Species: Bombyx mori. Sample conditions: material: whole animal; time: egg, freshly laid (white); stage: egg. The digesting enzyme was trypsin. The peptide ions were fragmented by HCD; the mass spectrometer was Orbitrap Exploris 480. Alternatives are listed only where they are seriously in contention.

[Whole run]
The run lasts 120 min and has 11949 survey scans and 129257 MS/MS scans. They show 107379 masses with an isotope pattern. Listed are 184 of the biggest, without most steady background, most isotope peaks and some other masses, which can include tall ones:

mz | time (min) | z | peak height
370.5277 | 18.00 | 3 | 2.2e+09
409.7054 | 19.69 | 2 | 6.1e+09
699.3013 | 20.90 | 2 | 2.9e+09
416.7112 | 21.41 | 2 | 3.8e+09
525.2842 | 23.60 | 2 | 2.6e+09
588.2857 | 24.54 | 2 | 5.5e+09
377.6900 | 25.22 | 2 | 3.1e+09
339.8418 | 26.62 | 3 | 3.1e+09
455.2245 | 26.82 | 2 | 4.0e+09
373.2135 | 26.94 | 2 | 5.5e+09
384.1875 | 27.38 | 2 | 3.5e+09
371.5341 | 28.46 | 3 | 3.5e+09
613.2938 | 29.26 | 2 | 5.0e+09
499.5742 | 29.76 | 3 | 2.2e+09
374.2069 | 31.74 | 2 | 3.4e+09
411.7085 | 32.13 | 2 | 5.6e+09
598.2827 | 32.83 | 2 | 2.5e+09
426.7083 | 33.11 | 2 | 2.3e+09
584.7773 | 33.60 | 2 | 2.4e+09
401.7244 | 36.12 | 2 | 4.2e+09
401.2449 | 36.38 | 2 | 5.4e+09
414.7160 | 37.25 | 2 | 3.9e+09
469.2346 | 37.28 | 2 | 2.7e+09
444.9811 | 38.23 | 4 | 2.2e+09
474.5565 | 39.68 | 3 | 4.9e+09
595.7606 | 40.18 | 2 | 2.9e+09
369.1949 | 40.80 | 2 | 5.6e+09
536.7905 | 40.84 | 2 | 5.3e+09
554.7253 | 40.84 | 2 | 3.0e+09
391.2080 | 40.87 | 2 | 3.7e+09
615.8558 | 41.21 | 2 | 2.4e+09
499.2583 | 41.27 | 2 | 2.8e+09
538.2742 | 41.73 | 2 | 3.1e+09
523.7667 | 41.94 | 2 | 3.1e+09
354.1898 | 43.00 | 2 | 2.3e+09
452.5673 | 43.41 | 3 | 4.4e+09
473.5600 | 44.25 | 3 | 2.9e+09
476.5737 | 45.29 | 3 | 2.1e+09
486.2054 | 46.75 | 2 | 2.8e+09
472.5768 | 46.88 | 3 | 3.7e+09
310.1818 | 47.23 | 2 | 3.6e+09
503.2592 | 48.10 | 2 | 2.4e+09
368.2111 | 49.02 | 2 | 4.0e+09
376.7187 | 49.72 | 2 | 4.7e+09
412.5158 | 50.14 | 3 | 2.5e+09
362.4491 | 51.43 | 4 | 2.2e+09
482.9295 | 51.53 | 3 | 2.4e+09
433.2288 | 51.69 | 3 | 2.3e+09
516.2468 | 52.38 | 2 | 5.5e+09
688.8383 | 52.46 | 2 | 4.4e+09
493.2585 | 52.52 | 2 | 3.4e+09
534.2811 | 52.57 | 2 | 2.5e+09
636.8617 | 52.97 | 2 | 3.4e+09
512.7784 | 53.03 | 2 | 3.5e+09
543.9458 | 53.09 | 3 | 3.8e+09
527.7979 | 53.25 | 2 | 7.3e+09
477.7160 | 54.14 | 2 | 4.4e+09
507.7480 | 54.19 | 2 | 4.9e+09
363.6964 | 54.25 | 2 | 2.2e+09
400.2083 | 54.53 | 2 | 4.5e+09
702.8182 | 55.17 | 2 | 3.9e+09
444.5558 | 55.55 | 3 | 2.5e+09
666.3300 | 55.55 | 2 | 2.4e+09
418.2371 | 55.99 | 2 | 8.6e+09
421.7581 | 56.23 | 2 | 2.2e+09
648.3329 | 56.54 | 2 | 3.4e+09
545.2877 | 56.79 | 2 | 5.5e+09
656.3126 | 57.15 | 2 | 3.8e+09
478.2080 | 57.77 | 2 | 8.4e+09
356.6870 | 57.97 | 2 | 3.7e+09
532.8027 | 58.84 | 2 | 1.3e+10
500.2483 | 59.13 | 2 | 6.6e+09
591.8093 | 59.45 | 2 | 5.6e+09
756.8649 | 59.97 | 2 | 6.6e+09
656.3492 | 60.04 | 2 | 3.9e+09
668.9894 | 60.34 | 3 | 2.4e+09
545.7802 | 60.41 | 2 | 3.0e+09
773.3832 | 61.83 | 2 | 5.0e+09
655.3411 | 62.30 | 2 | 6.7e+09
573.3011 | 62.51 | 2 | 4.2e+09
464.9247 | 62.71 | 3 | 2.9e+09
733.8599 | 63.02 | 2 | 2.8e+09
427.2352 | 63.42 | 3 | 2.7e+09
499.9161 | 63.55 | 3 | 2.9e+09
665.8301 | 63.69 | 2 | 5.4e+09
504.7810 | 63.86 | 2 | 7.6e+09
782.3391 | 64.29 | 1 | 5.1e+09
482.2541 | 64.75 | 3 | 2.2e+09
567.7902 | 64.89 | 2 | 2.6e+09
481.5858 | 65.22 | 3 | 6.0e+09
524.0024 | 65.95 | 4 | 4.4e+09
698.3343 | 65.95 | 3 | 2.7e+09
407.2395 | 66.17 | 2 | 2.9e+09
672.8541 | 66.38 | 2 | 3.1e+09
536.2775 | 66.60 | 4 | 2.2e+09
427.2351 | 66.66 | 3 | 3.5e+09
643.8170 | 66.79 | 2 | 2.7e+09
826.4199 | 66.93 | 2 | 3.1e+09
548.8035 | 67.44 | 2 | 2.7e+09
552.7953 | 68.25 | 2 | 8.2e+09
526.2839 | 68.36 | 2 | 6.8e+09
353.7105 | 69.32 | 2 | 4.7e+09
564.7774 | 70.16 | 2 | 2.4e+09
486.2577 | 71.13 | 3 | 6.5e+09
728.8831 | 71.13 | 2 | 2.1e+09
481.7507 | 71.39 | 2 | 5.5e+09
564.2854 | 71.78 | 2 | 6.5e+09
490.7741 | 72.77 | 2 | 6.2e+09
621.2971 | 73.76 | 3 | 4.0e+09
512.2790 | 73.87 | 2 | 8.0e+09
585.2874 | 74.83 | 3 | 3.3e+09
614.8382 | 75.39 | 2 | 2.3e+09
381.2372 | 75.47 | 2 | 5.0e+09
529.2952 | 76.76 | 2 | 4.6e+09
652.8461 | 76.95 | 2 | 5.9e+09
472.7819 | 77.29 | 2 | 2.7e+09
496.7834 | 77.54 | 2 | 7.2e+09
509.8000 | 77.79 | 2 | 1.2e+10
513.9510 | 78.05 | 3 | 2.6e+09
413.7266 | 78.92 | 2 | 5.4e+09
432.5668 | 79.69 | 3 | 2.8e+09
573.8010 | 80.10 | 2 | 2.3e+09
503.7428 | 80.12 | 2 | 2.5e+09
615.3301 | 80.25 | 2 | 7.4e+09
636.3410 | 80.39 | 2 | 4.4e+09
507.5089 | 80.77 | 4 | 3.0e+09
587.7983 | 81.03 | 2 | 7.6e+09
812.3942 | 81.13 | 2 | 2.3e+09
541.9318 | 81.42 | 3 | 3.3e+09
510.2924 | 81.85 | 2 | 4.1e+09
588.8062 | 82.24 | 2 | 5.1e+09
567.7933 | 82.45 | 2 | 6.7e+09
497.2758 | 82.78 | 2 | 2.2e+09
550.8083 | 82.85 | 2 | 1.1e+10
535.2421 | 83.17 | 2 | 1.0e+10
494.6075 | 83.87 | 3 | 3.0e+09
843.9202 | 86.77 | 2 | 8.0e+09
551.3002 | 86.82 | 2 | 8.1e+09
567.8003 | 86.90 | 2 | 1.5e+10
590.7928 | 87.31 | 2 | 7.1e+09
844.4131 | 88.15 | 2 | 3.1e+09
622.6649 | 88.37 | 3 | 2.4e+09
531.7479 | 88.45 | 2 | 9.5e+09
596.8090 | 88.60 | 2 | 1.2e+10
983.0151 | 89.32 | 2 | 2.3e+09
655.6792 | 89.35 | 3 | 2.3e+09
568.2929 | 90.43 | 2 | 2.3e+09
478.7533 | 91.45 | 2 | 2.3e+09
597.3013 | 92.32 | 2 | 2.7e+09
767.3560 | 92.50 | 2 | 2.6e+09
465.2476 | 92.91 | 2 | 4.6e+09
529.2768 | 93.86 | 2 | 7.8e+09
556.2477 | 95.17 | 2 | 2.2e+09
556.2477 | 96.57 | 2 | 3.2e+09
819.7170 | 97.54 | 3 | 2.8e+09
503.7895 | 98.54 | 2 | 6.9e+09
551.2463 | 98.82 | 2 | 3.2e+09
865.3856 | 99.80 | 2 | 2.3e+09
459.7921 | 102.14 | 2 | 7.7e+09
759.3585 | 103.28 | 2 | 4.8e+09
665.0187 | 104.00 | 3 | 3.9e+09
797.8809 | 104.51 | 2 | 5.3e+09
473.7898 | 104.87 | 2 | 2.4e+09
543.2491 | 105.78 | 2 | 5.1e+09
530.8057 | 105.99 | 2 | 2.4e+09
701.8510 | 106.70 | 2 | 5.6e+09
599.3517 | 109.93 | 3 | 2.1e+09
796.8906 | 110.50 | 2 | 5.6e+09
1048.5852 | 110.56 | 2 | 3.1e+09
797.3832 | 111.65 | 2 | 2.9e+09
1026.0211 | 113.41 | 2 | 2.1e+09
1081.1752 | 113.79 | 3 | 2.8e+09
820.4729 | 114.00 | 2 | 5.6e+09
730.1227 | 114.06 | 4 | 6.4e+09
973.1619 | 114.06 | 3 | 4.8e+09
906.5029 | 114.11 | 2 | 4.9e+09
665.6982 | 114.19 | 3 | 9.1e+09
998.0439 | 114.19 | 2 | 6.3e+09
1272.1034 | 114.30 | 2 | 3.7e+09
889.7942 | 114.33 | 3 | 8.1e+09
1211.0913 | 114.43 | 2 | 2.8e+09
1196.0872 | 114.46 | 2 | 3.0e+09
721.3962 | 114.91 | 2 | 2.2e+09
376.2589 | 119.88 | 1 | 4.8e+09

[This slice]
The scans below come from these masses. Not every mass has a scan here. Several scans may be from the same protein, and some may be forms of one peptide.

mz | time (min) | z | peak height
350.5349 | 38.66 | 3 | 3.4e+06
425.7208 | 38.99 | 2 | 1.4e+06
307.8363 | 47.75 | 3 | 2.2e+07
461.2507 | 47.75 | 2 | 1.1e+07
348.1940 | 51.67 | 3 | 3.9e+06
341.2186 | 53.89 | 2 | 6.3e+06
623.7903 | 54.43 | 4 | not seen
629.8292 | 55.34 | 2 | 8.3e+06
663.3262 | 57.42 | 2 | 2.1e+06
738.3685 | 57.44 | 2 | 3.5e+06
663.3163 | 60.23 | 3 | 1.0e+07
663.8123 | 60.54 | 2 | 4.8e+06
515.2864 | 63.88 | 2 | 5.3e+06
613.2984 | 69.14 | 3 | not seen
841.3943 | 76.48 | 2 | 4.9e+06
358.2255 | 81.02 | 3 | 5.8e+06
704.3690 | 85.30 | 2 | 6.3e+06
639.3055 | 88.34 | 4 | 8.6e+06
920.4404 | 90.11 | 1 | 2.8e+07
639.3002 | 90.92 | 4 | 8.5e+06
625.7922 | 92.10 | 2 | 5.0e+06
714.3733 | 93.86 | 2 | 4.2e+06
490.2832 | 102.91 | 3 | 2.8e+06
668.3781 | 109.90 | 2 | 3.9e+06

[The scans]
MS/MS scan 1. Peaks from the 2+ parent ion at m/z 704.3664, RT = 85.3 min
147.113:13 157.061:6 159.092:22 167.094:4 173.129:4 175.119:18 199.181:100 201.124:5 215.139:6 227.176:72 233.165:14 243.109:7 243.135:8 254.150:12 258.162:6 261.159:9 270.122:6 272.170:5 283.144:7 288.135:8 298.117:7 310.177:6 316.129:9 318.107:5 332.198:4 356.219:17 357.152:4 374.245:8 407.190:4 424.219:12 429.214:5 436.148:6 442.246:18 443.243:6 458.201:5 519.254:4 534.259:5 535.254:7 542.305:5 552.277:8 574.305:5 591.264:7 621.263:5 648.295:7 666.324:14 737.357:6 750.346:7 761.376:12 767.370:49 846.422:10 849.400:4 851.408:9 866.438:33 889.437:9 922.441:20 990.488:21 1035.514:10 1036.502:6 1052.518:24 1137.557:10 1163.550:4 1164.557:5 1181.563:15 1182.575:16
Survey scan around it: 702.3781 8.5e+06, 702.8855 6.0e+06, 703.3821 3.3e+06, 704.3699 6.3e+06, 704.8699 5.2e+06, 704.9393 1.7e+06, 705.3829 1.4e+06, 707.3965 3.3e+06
Peptide call: LLEWVTNQNYK
Assignment confidence: near certain
Protein: Tubulin-specific chaperone D (A0A8R2QY40)
Matched peaks: 147.113 y1; 159.092 W immonium; 173.129 int(VT-CO); 199.181 a2; 201.124 int(VT); 215.139 int(LE-CO); 227.176 b2; 243.109 int(NQ); 243.135 int(LE); 288.135 int(EW-CO); 298.117 int(EW-H2O); 310.177 y2; 316.129 int(EW); 356.219 b3; 357.152 int(NQN); 407.190 y3-NH3; 424.219 y3; 429.214 int(LEW); 458.201 int(TNQN); 535.254 y4-NH3; 552.277 y4; 666.324 y5; 750.346 y6-NH3; 767.370 y6; 866.438 y7; 1052.518 y8; 1163.550 y9-H2O; 1164.557 y9-H2O+i; 1181.563 y9; 1182.575 y9+i
Probable co-eluting peptide: ILFIANYNQNAK [z=2] - 374.245 b3; 737.357 y6; 851.408 y7; 922.441 y8

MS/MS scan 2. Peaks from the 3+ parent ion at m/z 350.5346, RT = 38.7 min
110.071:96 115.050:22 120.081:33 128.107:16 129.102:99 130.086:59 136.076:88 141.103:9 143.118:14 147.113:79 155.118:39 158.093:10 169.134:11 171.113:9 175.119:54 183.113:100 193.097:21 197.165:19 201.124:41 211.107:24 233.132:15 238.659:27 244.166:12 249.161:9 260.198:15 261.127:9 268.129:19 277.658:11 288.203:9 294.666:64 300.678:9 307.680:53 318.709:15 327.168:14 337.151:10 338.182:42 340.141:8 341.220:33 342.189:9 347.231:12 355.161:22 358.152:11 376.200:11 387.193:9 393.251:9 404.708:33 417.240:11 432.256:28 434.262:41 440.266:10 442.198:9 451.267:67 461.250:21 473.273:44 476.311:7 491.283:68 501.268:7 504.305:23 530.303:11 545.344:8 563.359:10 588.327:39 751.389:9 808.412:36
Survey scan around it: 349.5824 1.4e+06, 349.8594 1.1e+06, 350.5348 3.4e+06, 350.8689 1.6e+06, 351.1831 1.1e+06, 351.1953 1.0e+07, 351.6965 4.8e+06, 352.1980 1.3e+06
Peptide call: KIGYHLYR
Assignment confidence: near certain
Protein: Vitelline membrane protein P90 (vmp90, R4I4E8)
Matched peaks: 110.071 H immonium; 136.076 Y immonium; 141.103 b3-H2O²⁺; 158.093 y1-NH3; 175.119 y1; 294.666 y4²⁺; 338.182 y2; 358.152 int(GYH); 376.200 y5²⁺; 404.708 y6²⁺; 451.267 y3; 461.250 y7²⁺; 588.327 y4; 751.389 y5; 808.412 y6

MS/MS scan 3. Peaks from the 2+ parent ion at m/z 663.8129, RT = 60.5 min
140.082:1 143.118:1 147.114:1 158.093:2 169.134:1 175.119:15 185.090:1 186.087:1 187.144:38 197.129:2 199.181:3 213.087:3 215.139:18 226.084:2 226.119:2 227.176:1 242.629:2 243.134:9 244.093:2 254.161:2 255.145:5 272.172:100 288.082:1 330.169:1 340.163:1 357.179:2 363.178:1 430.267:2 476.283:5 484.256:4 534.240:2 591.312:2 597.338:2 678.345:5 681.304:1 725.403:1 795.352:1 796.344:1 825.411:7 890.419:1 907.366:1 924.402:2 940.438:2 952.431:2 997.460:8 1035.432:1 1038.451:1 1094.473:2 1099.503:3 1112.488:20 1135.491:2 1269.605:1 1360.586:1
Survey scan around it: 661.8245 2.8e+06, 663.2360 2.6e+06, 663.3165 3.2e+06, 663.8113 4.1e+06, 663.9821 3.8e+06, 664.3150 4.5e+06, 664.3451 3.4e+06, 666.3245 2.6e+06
Peptide call: TLN[Deamidated]GDFSDTTVR
Assignment confidence: near certain
Protein: Vitelline membrane protein P90 (vmp90, R4I4E8)
Matched peaks: 158.093 y1-NH3; 175.119 y1; 187.144 a2; 197.129 b2-H2O; 215.139 b2; 288.082 int(N[Deamidated]GD); 330.169 b3; 476.283 y4; 591.312 y5; 678.345 y6; 825.411 y7; 940.438 y8; 997.460 y9; 1035.432 b10-H2O; 1094.473 y10-H2O; 1112.488 y10; 1135.491 b11-NH3

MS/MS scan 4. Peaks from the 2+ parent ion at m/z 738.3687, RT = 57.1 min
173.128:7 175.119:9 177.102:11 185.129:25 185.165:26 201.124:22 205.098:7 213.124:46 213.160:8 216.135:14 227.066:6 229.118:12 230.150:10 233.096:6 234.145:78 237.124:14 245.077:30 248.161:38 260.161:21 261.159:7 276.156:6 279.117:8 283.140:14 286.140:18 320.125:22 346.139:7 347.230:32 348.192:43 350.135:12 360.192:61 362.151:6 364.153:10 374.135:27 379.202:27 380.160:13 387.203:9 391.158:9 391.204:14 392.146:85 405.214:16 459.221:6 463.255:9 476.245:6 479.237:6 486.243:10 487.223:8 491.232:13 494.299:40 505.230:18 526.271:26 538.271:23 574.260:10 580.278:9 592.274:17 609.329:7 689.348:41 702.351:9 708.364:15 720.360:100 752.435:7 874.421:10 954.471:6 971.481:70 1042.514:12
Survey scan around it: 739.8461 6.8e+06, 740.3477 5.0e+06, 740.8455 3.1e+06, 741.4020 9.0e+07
Peptide call: LDGFAPGQPEAGTSK selected as M+1
Assignment confidence: very likely
Protein: Tubulin-specific chaperone D (A0A8R2QY40)
Matched peaks: 201.124 a2; 216.135 y2-H2O; 229.118 b2; 234.145 y2; 283.140 int(PGQ); 286.140 b3; 320.125 int(DGF); 463.255 y5; 486.243 y10²⁺; 689.348 y7; 874.421 y9; 971.481 y10; 1042.514 y11

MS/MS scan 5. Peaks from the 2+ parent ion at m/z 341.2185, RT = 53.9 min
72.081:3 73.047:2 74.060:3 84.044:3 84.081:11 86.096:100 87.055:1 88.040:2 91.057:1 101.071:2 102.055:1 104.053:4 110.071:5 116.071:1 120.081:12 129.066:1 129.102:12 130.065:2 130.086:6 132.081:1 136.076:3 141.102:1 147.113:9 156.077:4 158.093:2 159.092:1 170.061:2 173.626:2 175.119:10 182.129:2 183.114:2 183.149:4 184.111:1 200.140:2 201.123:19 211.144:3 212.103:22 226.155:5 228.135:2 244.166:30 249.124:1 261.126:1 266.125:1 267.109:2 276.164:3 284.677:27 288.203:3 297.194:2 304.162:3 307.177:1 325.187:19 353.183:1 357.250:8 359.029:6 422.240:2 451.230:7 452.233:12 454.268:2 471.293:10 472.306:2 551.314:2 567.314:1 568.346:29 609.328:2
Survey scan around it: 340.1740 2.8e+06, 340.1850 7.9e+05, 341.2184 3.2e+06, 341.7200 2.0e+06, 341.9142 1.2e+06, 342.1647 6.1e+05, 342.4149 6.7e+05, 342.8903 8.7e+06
Peptide call: [Delta:H(2)C(2)]-AVGALPK
Assignment confidence: toss-up
Protein: Tubulin-specific chaperone D (A0A8R2QY40), if the peptide is right
Matched peaks: 72.081 V immonium; 84.081 K-NH3 immonium; 86.096 L/I immonium; 101.071 int(GA-CO); 129.066 int(GA); 129.102 y1-H2O; 130.086 y1-NH3; 147.113 y1; 183.149 int(LP-CO); 211.144 int(LP); 226.155 a3; 228.135 int(VGA); 244.166 y2; 297.194 a4; 307.177 b4-H2O; 325.187 b4; 357.250 y3

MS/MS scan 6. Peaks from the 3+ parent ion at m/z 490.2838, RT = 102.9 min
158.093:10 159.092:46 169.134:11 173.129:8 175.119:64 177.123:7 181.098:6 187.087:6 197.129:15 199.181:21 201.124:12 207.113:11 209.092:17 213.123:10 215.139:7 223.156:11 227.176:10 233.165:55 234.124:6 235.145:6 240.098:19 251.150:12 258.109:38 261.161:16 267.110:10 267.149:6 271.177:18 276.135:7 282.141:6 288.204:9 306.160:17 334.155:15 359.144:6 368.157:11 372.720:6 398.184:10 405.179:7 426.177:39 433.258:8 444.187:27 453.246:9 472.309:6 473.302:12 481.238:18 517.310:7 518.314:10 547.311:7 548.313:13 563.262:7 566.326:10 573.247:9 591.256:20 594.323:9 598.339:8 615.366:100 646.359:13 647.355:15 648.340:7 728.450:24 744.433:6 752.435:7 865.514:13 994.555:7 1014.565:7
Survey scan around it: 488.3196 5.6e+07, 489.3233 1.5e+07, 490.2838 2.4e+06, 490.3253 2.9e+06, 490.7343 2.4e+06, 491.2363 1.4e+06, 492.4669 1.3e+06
Peptide call: FLLTEHLPMVIR
Assignment confidence: near certain
Protein: Tubulin-specific chaperone D (A0A8R2QY40)
Matched peaks: 158.093 y1-NH3; 175.119 y1; 233.165 a2; 251.150 y4-NH3²⁺; 261.161 b2; 271.177 y2-NH3; 288.204 y2; 368.157 int(TEH); 433.258 y7²⁺; 481.238 int(LTEH); 518.314 y4; 598.339 y5-NH3; 615.366 y5; 728.450 y6; 865.514 y7; 994.555 y8

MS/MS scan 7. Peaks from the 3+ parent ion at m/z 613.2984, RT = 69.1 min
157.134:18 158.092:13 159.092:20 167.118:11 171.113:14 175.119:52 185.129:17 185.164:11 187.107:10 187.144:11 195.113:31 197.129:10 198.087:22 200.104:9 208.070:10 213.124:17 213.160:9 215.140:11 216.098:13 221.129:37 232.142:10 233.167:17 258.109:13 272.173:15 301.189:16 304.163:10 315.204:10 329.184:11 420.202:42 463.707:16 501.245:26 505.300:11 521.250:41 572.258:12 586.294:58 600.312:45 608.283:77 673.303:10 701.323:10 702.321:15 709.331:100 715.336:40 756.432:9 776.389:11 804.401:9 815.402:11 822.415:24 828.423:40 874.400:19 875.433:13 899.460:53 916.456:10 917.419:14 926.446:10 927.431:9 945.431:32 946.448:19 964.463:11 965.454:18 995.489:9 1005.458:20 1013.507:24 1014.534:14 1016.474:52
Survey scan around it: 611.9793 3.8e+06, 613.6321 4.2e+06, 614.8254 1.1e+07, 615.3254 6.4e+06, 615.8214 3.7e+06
Peptide call: VKLC[Carbamidomethyl]DEEAALTSTGMGR
Assignment confidence: near certain
Protein: Vitelline membrane protein P90 (vmp90, R4I4E8)
Matched peaks: 158.092 y1-NH3; 175.119 y1; 232.142 y2; 420.202 y4; 521.250 y5; 608.283 y6; 709.331 y7; 804.401 y8-H2O; 822.415 y8; 874.400 b7; 927.431 b8-H2O; 945.431 b8; 1016.474 b9

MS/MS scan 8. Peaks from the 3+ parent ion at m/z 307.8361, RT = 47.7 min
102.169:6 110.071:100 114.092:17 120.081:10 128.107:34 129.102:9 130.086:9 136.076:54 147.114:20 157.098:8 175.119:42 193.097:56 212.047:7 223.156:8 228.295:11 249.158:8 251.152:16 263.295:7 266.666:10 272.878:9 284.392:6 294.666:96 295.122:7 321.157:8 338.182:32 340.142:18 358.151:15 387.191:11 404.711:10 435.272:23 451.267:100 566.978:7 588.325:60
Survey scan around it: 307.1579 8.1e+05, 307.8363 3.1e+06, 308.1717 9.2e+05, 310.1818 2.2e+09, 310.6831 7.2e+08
Against scan 2, the neutral mass is about 128.10 Da lighter. Recurring here: scan 2's y1, y2, y3, y4, y4²⁺ and y6²⁺.
Peptide call: IGYHLYR
Assignment confidence: near certain
Protein: Vitelline membrane protein P90 (vmp90, R4I4E8)
Matched peaks: 110.071 H immonium; 136.076 Y immonium; 175.119 y1; 223.156 int(HL-CO); 251.152 int(HL); 294.666 y4²⁺; 321.157 y2-NH3; 338.182 y2; 358.151 int(GYH); 404.711 y6²⁺; 451.267 y3; 588.325 y4

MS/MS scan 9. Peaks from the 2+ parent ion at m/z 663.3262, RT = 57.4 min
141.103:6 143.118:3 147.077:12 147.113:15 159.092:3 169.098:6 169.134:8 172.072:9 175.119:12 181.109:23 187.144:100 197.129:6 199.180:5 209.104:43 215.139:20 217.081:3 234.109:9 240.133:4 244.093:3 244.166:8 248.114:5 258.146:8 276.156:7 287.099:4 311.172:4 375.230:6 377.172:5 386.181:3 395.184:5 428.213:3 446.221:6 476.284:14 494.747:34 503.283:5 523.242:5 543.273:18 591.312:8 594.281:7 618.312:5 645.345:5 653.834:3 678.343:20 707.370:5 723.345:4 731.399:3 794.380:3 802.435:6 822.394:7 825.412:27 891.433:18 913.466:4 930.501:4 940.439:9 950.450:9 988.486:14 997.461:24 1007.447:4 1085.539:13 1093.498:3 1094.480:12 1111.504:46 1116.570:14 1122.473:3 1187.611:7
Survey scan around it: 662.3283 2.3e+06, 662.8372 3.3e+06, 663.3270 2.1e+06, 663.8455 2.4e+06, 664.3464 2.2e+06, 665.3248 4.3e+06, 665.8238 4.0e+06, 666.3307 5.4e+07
Against scan 3, this peptide measures about 0.97 Da lighter. Recurring here: that scan's b2, y1, y4, y5, y6, y7, y8 and y9. Shifted by that mass: scan 3's y10 to 1111.504.
Peptide call: TLNGDFSDTTVR
Assignment confidence: very likely
Protein: Vitelline membrane protein P90 (vmp90, R4I4E8)
Matched peaks: 172.072 int(NG); 175.119 y1; 187.144 a2; 197.129 b2-H2O; 215.139 b2; 217.081 int(DT); 287.099 int(NGD); 311.172 b3-H2O; 476.284 y4; 591.312 y5; 678.343 y6; 825.412 y7; 940.439 y8; 997.461 y9; 1093.498 y10-H2O; 1094.480 y10-NH3; 1111.504 y10
Probable co-eluting peptide: HAWQALDQVEK [z=2] - 147.113 y1; 209.104 b2; 276.156 y2; 395.184 b3; 503.283 y4; 523.242 b4; 594.281 b5; 618.312 y5; 731.399 y6; 802.435 y7; 822.394 b7; 950.450 b8; 1116.570 y9; 1187.611 y10

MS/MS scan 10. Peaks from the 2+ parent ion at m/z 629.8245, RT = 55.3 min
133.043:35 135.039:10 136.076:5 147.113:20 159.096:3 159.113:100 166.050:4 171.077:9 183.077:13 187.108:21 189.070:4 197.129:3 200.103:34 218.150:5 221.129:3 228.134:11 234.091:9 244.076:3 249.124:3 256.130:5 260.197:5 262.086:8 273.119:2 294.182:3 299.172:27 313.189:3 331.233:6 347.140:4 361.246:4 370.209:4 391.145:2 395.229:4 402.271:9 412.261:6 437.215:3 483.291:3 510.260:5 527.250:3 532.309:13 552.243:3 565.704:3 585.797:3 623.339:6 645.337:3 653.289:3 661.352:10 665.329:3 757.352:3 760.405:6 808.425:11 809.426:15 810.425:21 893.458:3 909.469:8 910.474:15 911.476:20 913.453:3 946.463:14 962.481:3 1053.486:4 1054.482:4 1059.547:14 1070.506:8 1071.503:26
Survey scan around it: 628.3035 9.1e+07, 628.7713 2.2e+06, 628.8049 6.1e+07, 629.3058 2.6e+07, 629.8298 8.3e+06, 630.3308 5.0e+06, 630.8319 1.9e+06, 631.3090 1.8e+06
Peptide call: AQLGEHLDTFK
Assignment confidence: near certain
Protein: Vitelline membrane protein P90 (vmp90, R4I4E8)
Matched peaks: 147.113 y1; 183.077 b2-NH3; 200.103 b2; 294.182 y2; 299.172 int(QLG); 313.189 b3; 370.209 b4; 395.229 y3; 437.215 int(LGEH); 510.260 y4; 585.797 y10-NH3²⁺; 623.339 y5; 760.405 y6; 946.463 y8; 1059.547 y9

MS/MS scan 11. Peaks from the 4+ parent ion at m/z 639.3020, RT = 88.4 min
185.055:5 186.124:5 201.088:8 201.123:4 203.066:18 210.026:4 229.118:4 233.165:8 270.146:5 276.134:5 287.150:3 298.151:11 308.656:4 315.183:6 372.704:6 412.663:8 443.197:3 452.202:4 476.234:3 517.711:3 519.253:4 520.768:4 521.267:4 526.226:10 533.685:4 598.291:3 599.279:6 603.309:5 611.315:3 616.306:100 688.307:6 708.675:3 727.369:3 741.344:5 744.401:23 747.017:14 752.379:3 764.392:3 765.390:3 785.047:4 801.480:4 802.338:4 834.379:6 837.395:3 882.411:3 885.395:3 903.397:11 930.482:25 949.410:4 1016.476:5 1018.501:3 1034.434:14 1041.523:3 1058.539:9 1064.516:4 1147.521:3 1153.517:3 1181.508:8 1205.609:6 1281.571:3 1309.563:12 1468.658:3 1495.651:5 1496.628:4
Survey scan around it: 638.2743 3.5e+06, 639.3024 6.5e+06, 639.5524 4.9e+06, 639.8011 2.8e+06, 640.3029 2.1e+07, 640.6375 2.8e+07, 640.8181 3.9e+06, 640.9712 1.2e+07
Peptide call: no confident match

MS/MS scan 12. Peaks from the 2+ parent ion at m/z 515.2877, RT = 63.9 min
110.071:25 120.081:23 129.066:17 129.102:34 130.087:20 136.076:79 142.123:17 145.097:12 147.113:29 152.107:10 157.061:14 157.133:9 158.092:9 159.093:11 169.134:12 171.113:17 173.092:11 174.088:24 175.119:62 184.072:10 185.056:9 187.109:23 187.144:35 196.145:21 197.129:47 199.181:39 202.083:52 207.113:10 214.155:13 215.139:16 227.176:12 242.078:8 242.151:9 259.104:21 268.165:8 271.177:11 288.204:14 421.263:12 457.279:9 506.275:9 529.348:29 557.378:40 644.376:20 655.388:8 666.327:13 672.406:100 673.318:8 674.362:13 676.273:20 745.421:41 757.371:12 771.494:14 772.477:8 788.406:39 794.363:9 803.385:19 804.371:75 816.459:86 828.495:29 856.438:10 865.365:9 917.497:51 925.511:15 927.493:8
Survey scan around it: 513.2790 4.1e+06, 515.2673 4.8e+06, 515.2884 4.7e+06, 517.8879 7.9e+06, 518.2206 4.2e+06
Peptide call: NSGVN[Deamidated]GLVLR
Assignment confidence: near certain
Protein: Tubulin-specific chaperone D (A0A8R2QY40)
Matched peaks: 158.092 y1-NH3; 174.088 a2; 175.119 y1; 184.072 b2-H2O; 185.056 b2-NH3; 202.083 b2; 242.078 b3-NH3; 259.104 b3; 271.177 y2-NH3; 288.204 y2; 557.378 y5; 672.406 y6; 828.495 y8

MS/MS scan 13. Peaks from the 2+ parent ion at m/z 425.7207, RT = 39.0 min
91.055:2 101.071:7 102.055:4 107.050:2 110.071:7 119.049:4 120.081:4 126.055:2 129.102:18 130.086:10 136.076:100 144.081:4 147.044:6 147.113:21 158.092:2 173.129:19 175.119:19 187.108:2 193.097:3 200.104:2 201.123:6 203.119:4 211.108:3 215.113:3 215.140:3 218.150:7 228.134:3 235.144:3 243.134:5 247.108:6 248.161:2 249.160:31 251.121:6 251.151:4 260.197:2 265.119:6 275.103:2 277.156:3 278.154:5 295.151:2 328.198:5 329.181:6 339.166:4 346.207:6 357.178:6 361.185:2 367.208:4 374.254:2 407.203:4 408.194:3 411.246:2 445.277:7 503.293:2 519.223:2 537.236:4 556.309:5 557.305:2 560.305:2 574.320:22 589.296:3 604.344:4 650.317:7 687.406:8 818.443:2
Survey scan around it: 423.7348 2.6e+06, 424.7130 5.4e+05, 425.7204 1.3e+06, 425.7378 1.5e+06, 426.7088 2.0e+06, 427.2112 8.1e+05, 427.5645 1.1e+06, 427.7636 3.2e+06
Peptide call: SLIEC[Carbamidomethyl]TK
Assignment confidence: likely
Protein: Tubulin-specific chaperone D (A0A8R2QY40), if the peptide is right
Matched peaks: 102.055 E immonium; 129.102 y1-H2O; 130.086 y1-NH3; 147.113 y1; 173.129 a2; 201.123 b2; 248.161 y2; 408.194 y3; 519.223 y4-H2O; 537.236 y4; 650.317 y5

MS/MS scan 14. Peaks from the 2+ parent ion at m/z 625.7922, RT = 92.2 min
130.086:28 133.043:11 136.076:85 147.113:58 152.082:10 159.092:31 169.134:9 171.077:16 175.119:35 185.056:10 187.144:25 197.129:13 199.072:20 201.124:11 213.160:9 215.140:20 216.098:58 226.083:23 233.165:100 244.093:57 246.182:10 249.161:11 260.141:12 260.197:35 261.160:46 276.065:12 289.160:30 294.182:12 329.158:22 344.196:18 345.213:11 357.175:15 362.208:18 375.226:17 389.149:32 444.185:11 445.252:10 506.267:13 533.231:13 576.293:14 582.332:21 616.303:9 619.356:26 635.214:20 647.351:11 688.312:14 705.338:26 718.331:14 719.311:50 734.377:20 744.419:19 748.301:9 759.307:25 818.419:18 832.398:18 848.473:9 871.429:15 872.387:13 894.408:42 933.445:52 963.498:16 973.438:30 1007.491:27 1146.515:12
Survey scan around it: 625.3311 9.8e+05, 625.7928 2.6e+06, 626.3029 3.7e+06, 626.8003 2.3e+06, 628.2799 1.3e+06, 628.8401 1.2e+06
Peptide call: NELC[Carbamidomethyl]DLMDIK
Assignment confidence: near certain
Protein: Tubulin-specific chaperone D (A0A8R2QY40)
Matched peaks: 130.086 y1-NH3; 133.043 C(cam) immonium; 147.113 y1; 216.098 a2; 226.083 b2-H2O; 244.093 b2; 260.197 y2; 357.175 b3; 375.226 y3; 389.149 int(LC[Carbamidomethyl]D); 506.267 y4; 619.356 y5; 734.377 y6; 894.408 y7; 1007.491 y8

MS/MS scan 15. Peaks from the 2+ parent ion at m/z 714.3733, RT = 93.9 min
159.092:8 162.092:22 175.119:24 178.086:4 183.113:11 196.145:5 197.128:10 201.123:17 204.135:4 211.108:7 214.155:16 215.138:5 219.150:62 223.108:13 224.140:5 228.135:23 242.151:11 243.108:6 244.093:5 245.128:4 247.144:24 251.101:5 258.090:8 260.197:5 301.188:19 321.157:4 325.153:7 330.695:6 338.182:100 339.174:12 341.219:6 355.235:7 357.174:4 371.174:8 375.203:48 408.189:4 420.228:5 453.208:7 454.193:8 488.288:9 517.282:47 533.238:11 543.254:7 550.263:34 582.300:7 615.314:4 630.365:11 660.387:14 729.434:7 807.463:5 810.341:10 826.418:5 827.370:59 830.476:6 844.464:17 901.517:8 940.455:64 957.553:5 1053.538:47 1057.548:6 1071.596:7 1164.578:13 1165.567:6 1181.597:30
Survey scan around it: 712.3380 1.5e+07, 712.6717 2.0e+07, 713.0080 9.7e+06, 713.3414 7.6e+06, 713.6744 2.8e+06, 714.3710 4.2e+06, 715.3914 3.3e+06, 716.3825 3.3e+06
Peptide call: FVQLLNYPDYR
Assignment confidence: near certain
Protein: Tubulin-specific chaperone D (A0A8R2QY40)
Matched peaks: 175.119 y1; 214.155 int(QL-CO); 219.150 a2; 228.135 int(VQ); 242.151 int(QL); 247.144 b2; 321.157 y2-NH3; 338.182 y2; 341.219 int(VQL); 355.235 int(QLL); 375.203 b3; 453.208 y3; 488.288 b4; 533.238 y4-NH3; 550.263 y4; 582.300 y9-H2O²⁺; 810.341 y6-NH3; 827.370 y6; 940.455 y7; 1053.538 y8; 1164.578 y9-NH3; 1181.597 y9

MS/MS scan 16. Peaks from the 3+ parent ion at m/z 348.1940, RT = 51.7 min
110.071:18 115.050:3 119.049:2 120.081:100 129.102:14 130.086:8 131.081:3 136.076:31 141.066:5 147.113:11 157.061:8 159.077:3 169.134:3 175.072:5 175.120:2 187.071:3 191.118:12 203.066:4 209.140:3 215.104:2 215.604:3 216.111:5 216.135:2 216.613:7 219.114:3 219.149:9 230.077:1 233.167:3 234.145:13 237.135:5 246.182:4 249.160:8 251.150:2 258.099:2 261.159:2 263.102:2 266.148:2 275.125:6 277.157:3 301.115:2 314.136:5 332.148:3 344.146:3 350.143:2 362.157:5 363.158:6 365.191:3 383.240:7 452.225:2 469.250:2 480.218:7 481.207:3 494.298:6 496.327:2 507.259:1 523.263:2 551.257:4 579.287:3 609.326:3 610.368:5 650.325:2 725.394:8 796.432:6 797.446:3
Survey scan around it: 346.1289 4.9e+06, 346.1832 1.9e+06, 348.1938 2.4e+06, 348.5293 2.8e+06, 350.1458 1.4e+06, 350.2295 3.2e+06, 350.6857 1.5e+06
Peptide call: VFADNLHVK
Assignment confidence: near certain
Protein: Tubulin-specific chaperone D (A0A8R2QY40)
Matched peaks: 110.071 H immonium; 120.081 F immonium; 129.102 y1-H2O; 130.086 y1-NH3; 147.113 y1; 159.077 int(AD-CO); 187.071 int(AD); 191.118 int(FA-CO); 209.140 int(HV-CO); 219.114 int(FA); 219.149 a2; 230.077 int(DN); 237.135 int(HV); 246.182 y2; 251.150 int(LH); 266.148 y7³⁺; 301.115 int(ADN); 365.191 int(NLH); 383.240 y3; 480.218 int(DNLH); 496.327 y4; 610.368 y5; 725.394 y6; 796.432 y7

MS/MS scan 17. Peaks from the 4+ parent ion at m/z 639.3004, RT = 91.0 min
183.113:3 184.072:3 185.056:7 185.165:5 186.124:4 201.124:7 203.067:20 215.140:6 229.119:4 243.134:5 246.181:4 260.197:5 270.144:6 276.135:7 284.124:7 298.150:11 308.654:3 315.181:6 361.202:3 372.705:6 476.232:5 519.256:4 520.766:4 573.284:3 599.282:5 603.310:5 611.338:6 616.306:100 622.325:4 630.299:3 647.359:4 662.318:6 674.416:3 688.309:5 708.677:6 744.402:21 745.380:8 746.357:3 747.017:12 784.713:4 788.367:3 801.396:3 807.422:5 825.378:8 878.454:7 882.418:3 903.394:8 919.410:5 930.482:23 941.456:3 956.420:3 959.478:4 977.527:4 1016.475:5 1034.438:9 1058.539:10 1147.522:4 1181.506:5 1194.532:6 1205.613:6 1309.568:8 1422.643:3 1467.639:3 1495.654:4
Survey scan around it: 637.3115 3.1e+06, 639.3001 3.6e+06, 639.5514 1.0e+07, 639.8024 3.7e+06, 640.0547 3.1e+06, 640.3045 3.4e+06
Peptide call: DSLNGFRPDS[Formyl]TMFQWKPSQER
Assignment confidence: long shot
Runners-up: DSLNGFRPDST[Formyl]MFQWKPSQER [long shot]
These differ only in where the modification sits.
Protein: a variant or close relative of Vitelline membrane protein P90 (vmp90, R4I4E8), if the peptide is right
Matched peaks for the first candidate: 183.113 int(SL-H2O); 185.056 b2-H2O; 201.124 int(SL); 203.067 b2; 276.135 int(FQ); 308.654 y5²⁺; 315.181 int(WK); 361.202 int(GFR); 372.705 y6²⁺; 519.256 y4; 520.766 y8-H2O²⁺; 599.282 y5-NH3; 603.310 y9²⁺; 616.306 y5; 744.402 y6; 747.017 y18³⁺; 784.713 y19³⁺; 825.378 y13-H2O²⁺; 930.482 y7; 1058.539 y8; 1205.613 y9

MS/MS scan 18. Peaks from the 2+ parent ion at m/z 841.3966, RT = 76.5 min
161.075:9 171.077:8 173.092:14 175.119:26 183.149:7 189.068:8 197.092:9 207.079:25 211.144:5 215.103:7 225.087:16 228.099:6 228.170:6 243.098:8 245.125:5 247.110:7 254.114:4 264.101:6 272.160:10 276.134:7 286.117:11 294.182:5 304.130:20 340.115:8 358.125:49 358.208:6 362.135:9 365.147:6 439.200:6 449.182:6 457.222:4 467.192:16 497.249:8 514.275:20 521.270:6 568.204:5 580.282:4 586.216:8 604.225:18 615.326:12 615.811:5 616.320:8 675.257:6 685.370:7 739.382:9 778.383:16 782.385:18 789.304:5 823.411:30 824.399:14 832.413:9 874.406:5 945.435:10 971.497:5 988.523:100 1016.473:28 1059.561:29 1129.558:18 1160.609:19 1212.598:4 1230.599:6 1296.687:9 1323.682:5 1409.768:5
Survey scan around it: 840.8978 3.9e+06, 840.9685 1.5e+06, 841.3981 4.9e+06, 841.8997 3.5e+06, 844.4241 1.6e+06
Relative to scan 7, the neutral mass is about 156.09 Da lighter. Recurring here: scan 7's b7, b8 and b9. Moved by the same mass: that scan's y4 to 264.101 (y3 here), y5 to 365.147 (y4 here).
Peptide call: VKLC[Carbamidomethyl]DEEAALTSTGMG
Assignment confidence: near certain
Protein: Vitelline membrane protein P90 (vmp90, R4I4E8)
Matched peaks: 189.068 y2-H2O; 207.079 y2; 211.144 b2-NH3; 228.170 b2; 264.101 y3; 365.147 y4; 615.811 b11²⁺; 616.320 b5; 874.406 b7; 945.435 b8; 1016.473 b9; 1129.558 b10; 1212.598 b11-H2O; 1230.599 b11

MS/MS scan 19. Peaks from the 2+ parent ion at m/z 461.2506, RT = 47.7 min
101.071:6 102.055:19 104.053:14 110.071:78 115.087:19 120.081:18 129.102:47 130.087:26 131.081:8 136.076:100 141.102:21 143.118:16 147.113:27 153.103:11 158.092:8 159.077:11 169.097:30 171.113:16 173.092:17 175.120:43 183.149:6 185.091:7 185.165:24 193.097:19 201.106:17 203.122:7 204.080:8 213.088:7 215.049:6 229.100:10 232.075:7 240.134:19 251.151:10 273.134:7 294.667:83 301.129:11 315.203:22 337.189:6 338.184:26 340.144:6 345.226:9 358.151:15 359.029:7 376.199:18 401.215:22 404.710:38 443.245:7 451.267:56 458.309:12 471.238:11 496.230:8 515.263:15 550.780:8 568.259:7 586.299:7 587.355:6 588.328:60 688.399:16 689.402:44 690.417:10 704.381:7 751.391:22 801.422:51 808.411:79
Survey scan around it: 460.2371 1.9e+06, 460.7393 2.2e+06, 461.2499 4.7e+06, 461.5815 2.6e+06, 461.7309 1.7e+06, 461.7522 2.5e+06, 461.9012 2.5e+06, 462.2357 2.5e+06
Same neutral mass as scan 8, in a different charge state and at about the same time. The peaks in common include scan 8's y1, y2, y3, y4, y4²⁺ and y6²⁺.
Peptide call: IGYHLYR
Assignment confidence: near certain
Protein: Vitelline membrane protein P90 (vmp90, R4I4E8)
Matched peaks: 110.071 H immonium; 136.076 Y immonium; 143.118 a2; 153.103 b2-H2O; 158.092 y1-NH3; 171.113 b2; 175.120 y1; 251.151 int(HL); 273.134 int(YH-CO); 294.667 y4²⁺; 301.129 int(YH); 338.184 y2; 358.151 int(GYH); 376.199 y5²⁺; 404.710 y6²⁺; 443.245 a4; 451.267 y3; 471.238 b4; 588.328 y4; 751.391 y5; 808.411 y6
Probable co-eluting peptide: AC[Carbamidomethyl]TELGIR [z=2] - 232.075 b2; 345.226 y3; 458.309 y4; 587.355 y5; 688.399 y6

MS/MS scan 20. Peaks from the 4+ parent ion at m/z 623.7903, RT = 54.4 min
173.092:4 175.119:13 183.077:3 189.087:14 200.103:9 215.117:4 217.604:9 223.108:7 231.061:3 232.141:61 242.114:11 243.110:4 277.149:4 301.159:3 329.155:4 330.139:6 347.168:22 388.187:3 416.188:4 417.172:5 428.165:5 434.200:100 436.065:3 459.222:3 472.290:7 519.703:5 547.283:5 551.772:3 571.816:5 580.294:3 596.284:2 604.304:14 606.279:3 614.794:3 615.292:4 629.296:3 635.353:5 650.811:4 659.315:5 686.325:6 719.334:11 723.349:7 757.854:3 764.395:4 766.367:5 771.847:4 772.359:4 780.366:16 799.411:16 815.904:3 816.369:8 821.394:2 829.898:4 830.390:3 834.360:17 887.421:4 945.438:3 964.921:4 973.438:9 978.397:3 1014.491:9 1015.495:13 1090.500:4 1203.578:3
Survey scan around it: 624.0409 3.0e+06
Peptide call: STAQAELDHHLNQNVDDGISN[Deamidated]GR
Assignment confidence: near certain
Protein: Vitelline membrane protein P90 (vmp90, R4I4E8)
Matched peaks: 173.092 int(TA); 175.119 y1; 189.087 b2; 200.103 int(AQ); 215.117 y2-NH3; 217.604 y4²⁺; 231.061 int(DD); 232.141 y2; 242.114 b3-H2O; 243.110 int(NQ); 329.155 y3-H2O; 330.139 y3-NH3; 347.168 y3; 388.187 b4; 416.188 y4-H2O; 417.172 y4-NH3; 434.200 y4; 459.222 b5; 547.283 y5; 604.304 y6; 659.315 b12²⁺; 719.334 y7; 723.349 b13²⁺; 771.847 b14-NH3²⁺; 780.366 b14²⁺; 816.369 b8; 821.394 b15-NH3²⁺; 829.898 b15²⁺; 834.360 y8; 887.421 b16²⁺; 964.921 b18-NH3²⁺; 973.438 b18²⁺; 1090.500 b10; 1203.578 b11

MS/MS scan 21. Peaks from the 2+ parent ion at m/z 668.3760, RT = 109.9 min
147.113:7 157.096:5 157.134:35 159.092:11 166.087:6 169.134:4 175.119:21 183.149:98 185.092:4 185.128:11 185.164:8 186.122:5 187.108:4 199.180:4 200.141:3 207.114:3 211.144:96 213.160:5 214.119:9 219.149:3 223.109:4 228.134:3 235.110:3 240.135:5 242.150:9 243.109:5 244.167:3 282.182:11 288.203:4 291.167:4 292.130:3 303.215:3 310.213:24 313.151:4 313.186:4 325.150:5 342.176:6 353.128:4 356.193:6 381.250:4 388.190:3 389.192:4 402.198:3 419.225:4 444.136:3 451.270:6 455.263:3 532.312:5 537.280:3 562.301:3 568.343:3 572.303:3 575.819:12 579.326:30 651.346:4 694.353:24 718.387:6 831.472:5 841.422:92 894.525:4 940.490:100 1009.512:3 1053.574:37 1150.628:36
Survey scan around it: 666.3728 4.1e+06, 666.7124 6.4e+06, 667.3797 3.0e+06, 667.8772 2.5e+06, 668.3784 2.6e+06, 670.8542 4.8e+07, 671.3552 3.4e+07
Peptide call: ALPLVFDQYLR selected as M+1
Assignment confidence: near certain
Protein: Tubulin-specific chaperone D (A0A8R2QY40)
Matched peaks: 157.134 a2; 175.119 y1; 183.149 int(LP-CO); 185.128 b2; 185.164 int(LV-CO); 211.144 int(LP); 213.160 int(LV); 282.182 b3; 288.203 y2; 292.130 int(QY); 310.213 int(PLV); 451.270 y3; 562.301 y4-NH3; 575.819 y9²⁺; 579.326 y4; 694.353 y5; 841.422 y6; 940.490 y7; 1053.574 y8; 1150.628 y9

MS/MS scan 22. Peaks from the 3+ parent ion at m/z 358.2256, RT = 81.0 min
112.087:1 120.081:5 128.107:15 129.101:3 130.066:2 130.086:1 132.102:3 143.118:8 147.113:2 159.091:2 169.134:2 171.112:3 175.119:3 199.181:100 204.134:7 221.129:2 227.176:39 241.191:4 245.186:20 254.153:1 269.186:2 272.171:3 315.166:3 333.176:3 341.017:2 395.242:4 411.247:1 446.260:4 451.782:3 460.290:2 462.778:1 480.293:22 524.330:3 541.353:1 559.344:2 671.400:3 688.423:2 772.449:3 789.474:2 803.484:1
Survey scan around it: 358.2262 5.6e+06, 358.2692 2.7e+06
Peptide call: IGLTFLRPR
Assignment confidence: near certain
Protein: Tubulin-specific chaperone D (A0A8R2QY40)
Matched peaks: 112.087 R-NH3 immonium; 120.081 F immonium; 143.118 a2; 171.112 b2; 175.119 y1; 272.171 y2; 395.242 y6²⁺; 411.247 y3-NH3; 451.782 y7²⁺; 480.293 y8²⁺; 524.330 y4-NH3; 541.353 y4; 671.400 y5-NH3; 688.423 y5; 772.449 y6-NH3; 789.474 y6

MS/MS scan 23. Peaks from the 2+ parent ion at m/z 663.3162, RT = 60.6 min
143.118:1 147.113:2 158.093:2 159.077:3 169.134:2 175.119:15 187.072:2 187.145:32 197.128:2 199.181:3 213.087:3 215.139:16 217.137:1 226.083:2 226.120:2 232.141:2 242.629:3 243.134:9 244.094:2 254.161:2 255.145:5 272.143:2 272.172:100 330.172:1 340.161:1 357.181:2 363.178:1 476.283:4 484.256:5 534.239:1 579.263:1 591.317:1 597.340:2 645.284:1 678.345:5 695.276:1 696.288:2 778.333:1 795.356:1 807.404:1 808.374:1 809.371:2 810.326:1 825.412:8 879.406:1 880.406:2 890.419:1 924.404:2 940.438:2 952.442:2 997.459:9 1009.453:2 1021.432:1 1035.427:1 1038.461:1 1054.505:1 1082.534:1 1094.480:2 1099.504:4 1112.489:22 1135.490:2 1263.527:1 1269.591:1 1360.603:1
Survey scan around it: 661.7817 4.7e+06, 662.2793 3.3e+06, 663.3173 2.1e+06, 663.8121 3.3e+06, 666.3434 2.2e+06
The same precursor as scan 9, but 3 min later. The peaks in common include that scan's b2, y1, y4, y5, y6, y7, y8 and y9.
Peptide call: TLNGDFSDTTVR
Assignment confidence: very likely
Protein: Vitelline membrane protein P90 (vmp90, R4I4E8)
Matched peaks: 158.093 y1-NH3; 175.119 y1; 187.145 a2; 197.128 b2-H2O; 215.139 b2; 476.283 y4; 591.317 y5; 678.345 y6; 807.404 y7-H2O; 825.412 y7; 940.438 y8; 997.459 y9; 1035.427 b10-NH3; 1094.480 y10-NH3

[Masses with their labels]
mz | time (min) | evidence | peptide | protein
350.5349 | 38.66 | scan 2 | KIGYHLYR | vmp90
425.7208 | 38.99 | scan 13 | SLIEC[Carbamidomethyl]TK (uncertain) | Tubulin-specific chaperone D (A0A8R2QY40), if the peptide is right
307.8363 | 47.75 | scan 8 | IGYHLYR | vmp90
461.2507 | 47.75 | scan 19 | IGYHLYR | vmp90
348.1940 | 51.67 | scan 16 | VFADNLHVK | Tubulin-specific chaperone D (A0A8R2QY40)
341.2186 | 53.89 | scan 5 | [Delta:H(2)C(2)]-AVGALPK (uncertain) | Tubulin-specific chaperone D (A0A8R2QY40), if the peptide is right
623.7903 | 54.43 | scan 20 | STAQAELDHHLNQNVDDGISN[Deamidated]GR | vmp90
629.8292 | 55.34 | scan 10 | AQLGEHLDTFK | vmp90
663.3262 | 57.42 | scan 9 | TLNGDFSDTTVR | vmp90
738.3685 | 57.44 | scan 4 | LDGFAPGQPEAGTSK selected as M+1 | Tubulin-specific chaperone D (A0A8R2QY40)
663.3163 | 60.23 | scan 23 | TLNGDFSDTTVR | vmp90
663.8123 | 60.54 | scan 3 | TLN[Deamidated]GDFSDTTVR | vmp90
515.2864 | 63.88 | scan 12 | NSGVN[Deamidated]GLVLR | Tubulin-specific chaperone D (A0A8R2QY40)
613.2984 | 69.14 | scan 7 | VKLC[Carbamidomethyl]DEEAALTSTGMGR | vmp90
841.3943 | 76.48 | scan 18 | VKLC[Carbamidomethyl]DEEAALTSTGMG | vmp90
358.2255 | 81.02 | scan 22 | IGLTFLRPR | Tubulin-specific chaperone D (A0A8R2QY40)
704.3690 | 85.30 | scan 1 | LLEWVTNQNYK | Tubulin-specific chaperone D (A0A8R2QY40)
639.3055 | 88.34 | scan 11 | unknown | -
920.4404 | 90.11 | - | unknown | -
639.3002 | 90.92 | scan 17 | DSLNGFRPDS[Formyl]TMFQWKPSQER (only a guess) | a variant or close relative of vmp90, if the peptide is right
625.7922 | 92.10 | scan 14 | NELC[Carbamidomethyl]DLMDIK | Tubulin-specific chaperone D (A0A8R2QY40)
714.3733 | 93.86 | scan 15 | FVQLLNYPDYR | Tubulin-specific chaperone D (A0A8R2QY40)
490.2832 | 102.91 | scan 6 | FLLTEHLPMVIR | Tubulin-specific chaperone D (A0A8R2QY40)
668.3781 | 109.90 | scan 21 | ALPLVFDQYLR selected as M+1 | Tubulin-specific chaperone D (A0A8R2QY40)

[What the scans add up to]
- Scans 1, 4, 6, 12, 14, 15, 16, 21 and 22: 9 peptides of Tubulin-specific chaperone D (A0A8R2QY40). These scans cover residues 165-179, 270-280, 298-306, 721-731, 759-768, 781-792, 979-989, 1039-1047 and 1184-1193 of its 1200 residues. Scans 5 and 13 may belong here too.
- Scans 2, 3, 7, 8, 9, 10, 18, 19, 20 and 23: 7 peptides of Vitelline membrane protein P90 (vmp90, R4I4E8). These scans cover residues 19-41, 45-67, 80-87 and 108-124 of its 719 residues. Scan 17 may belong here too.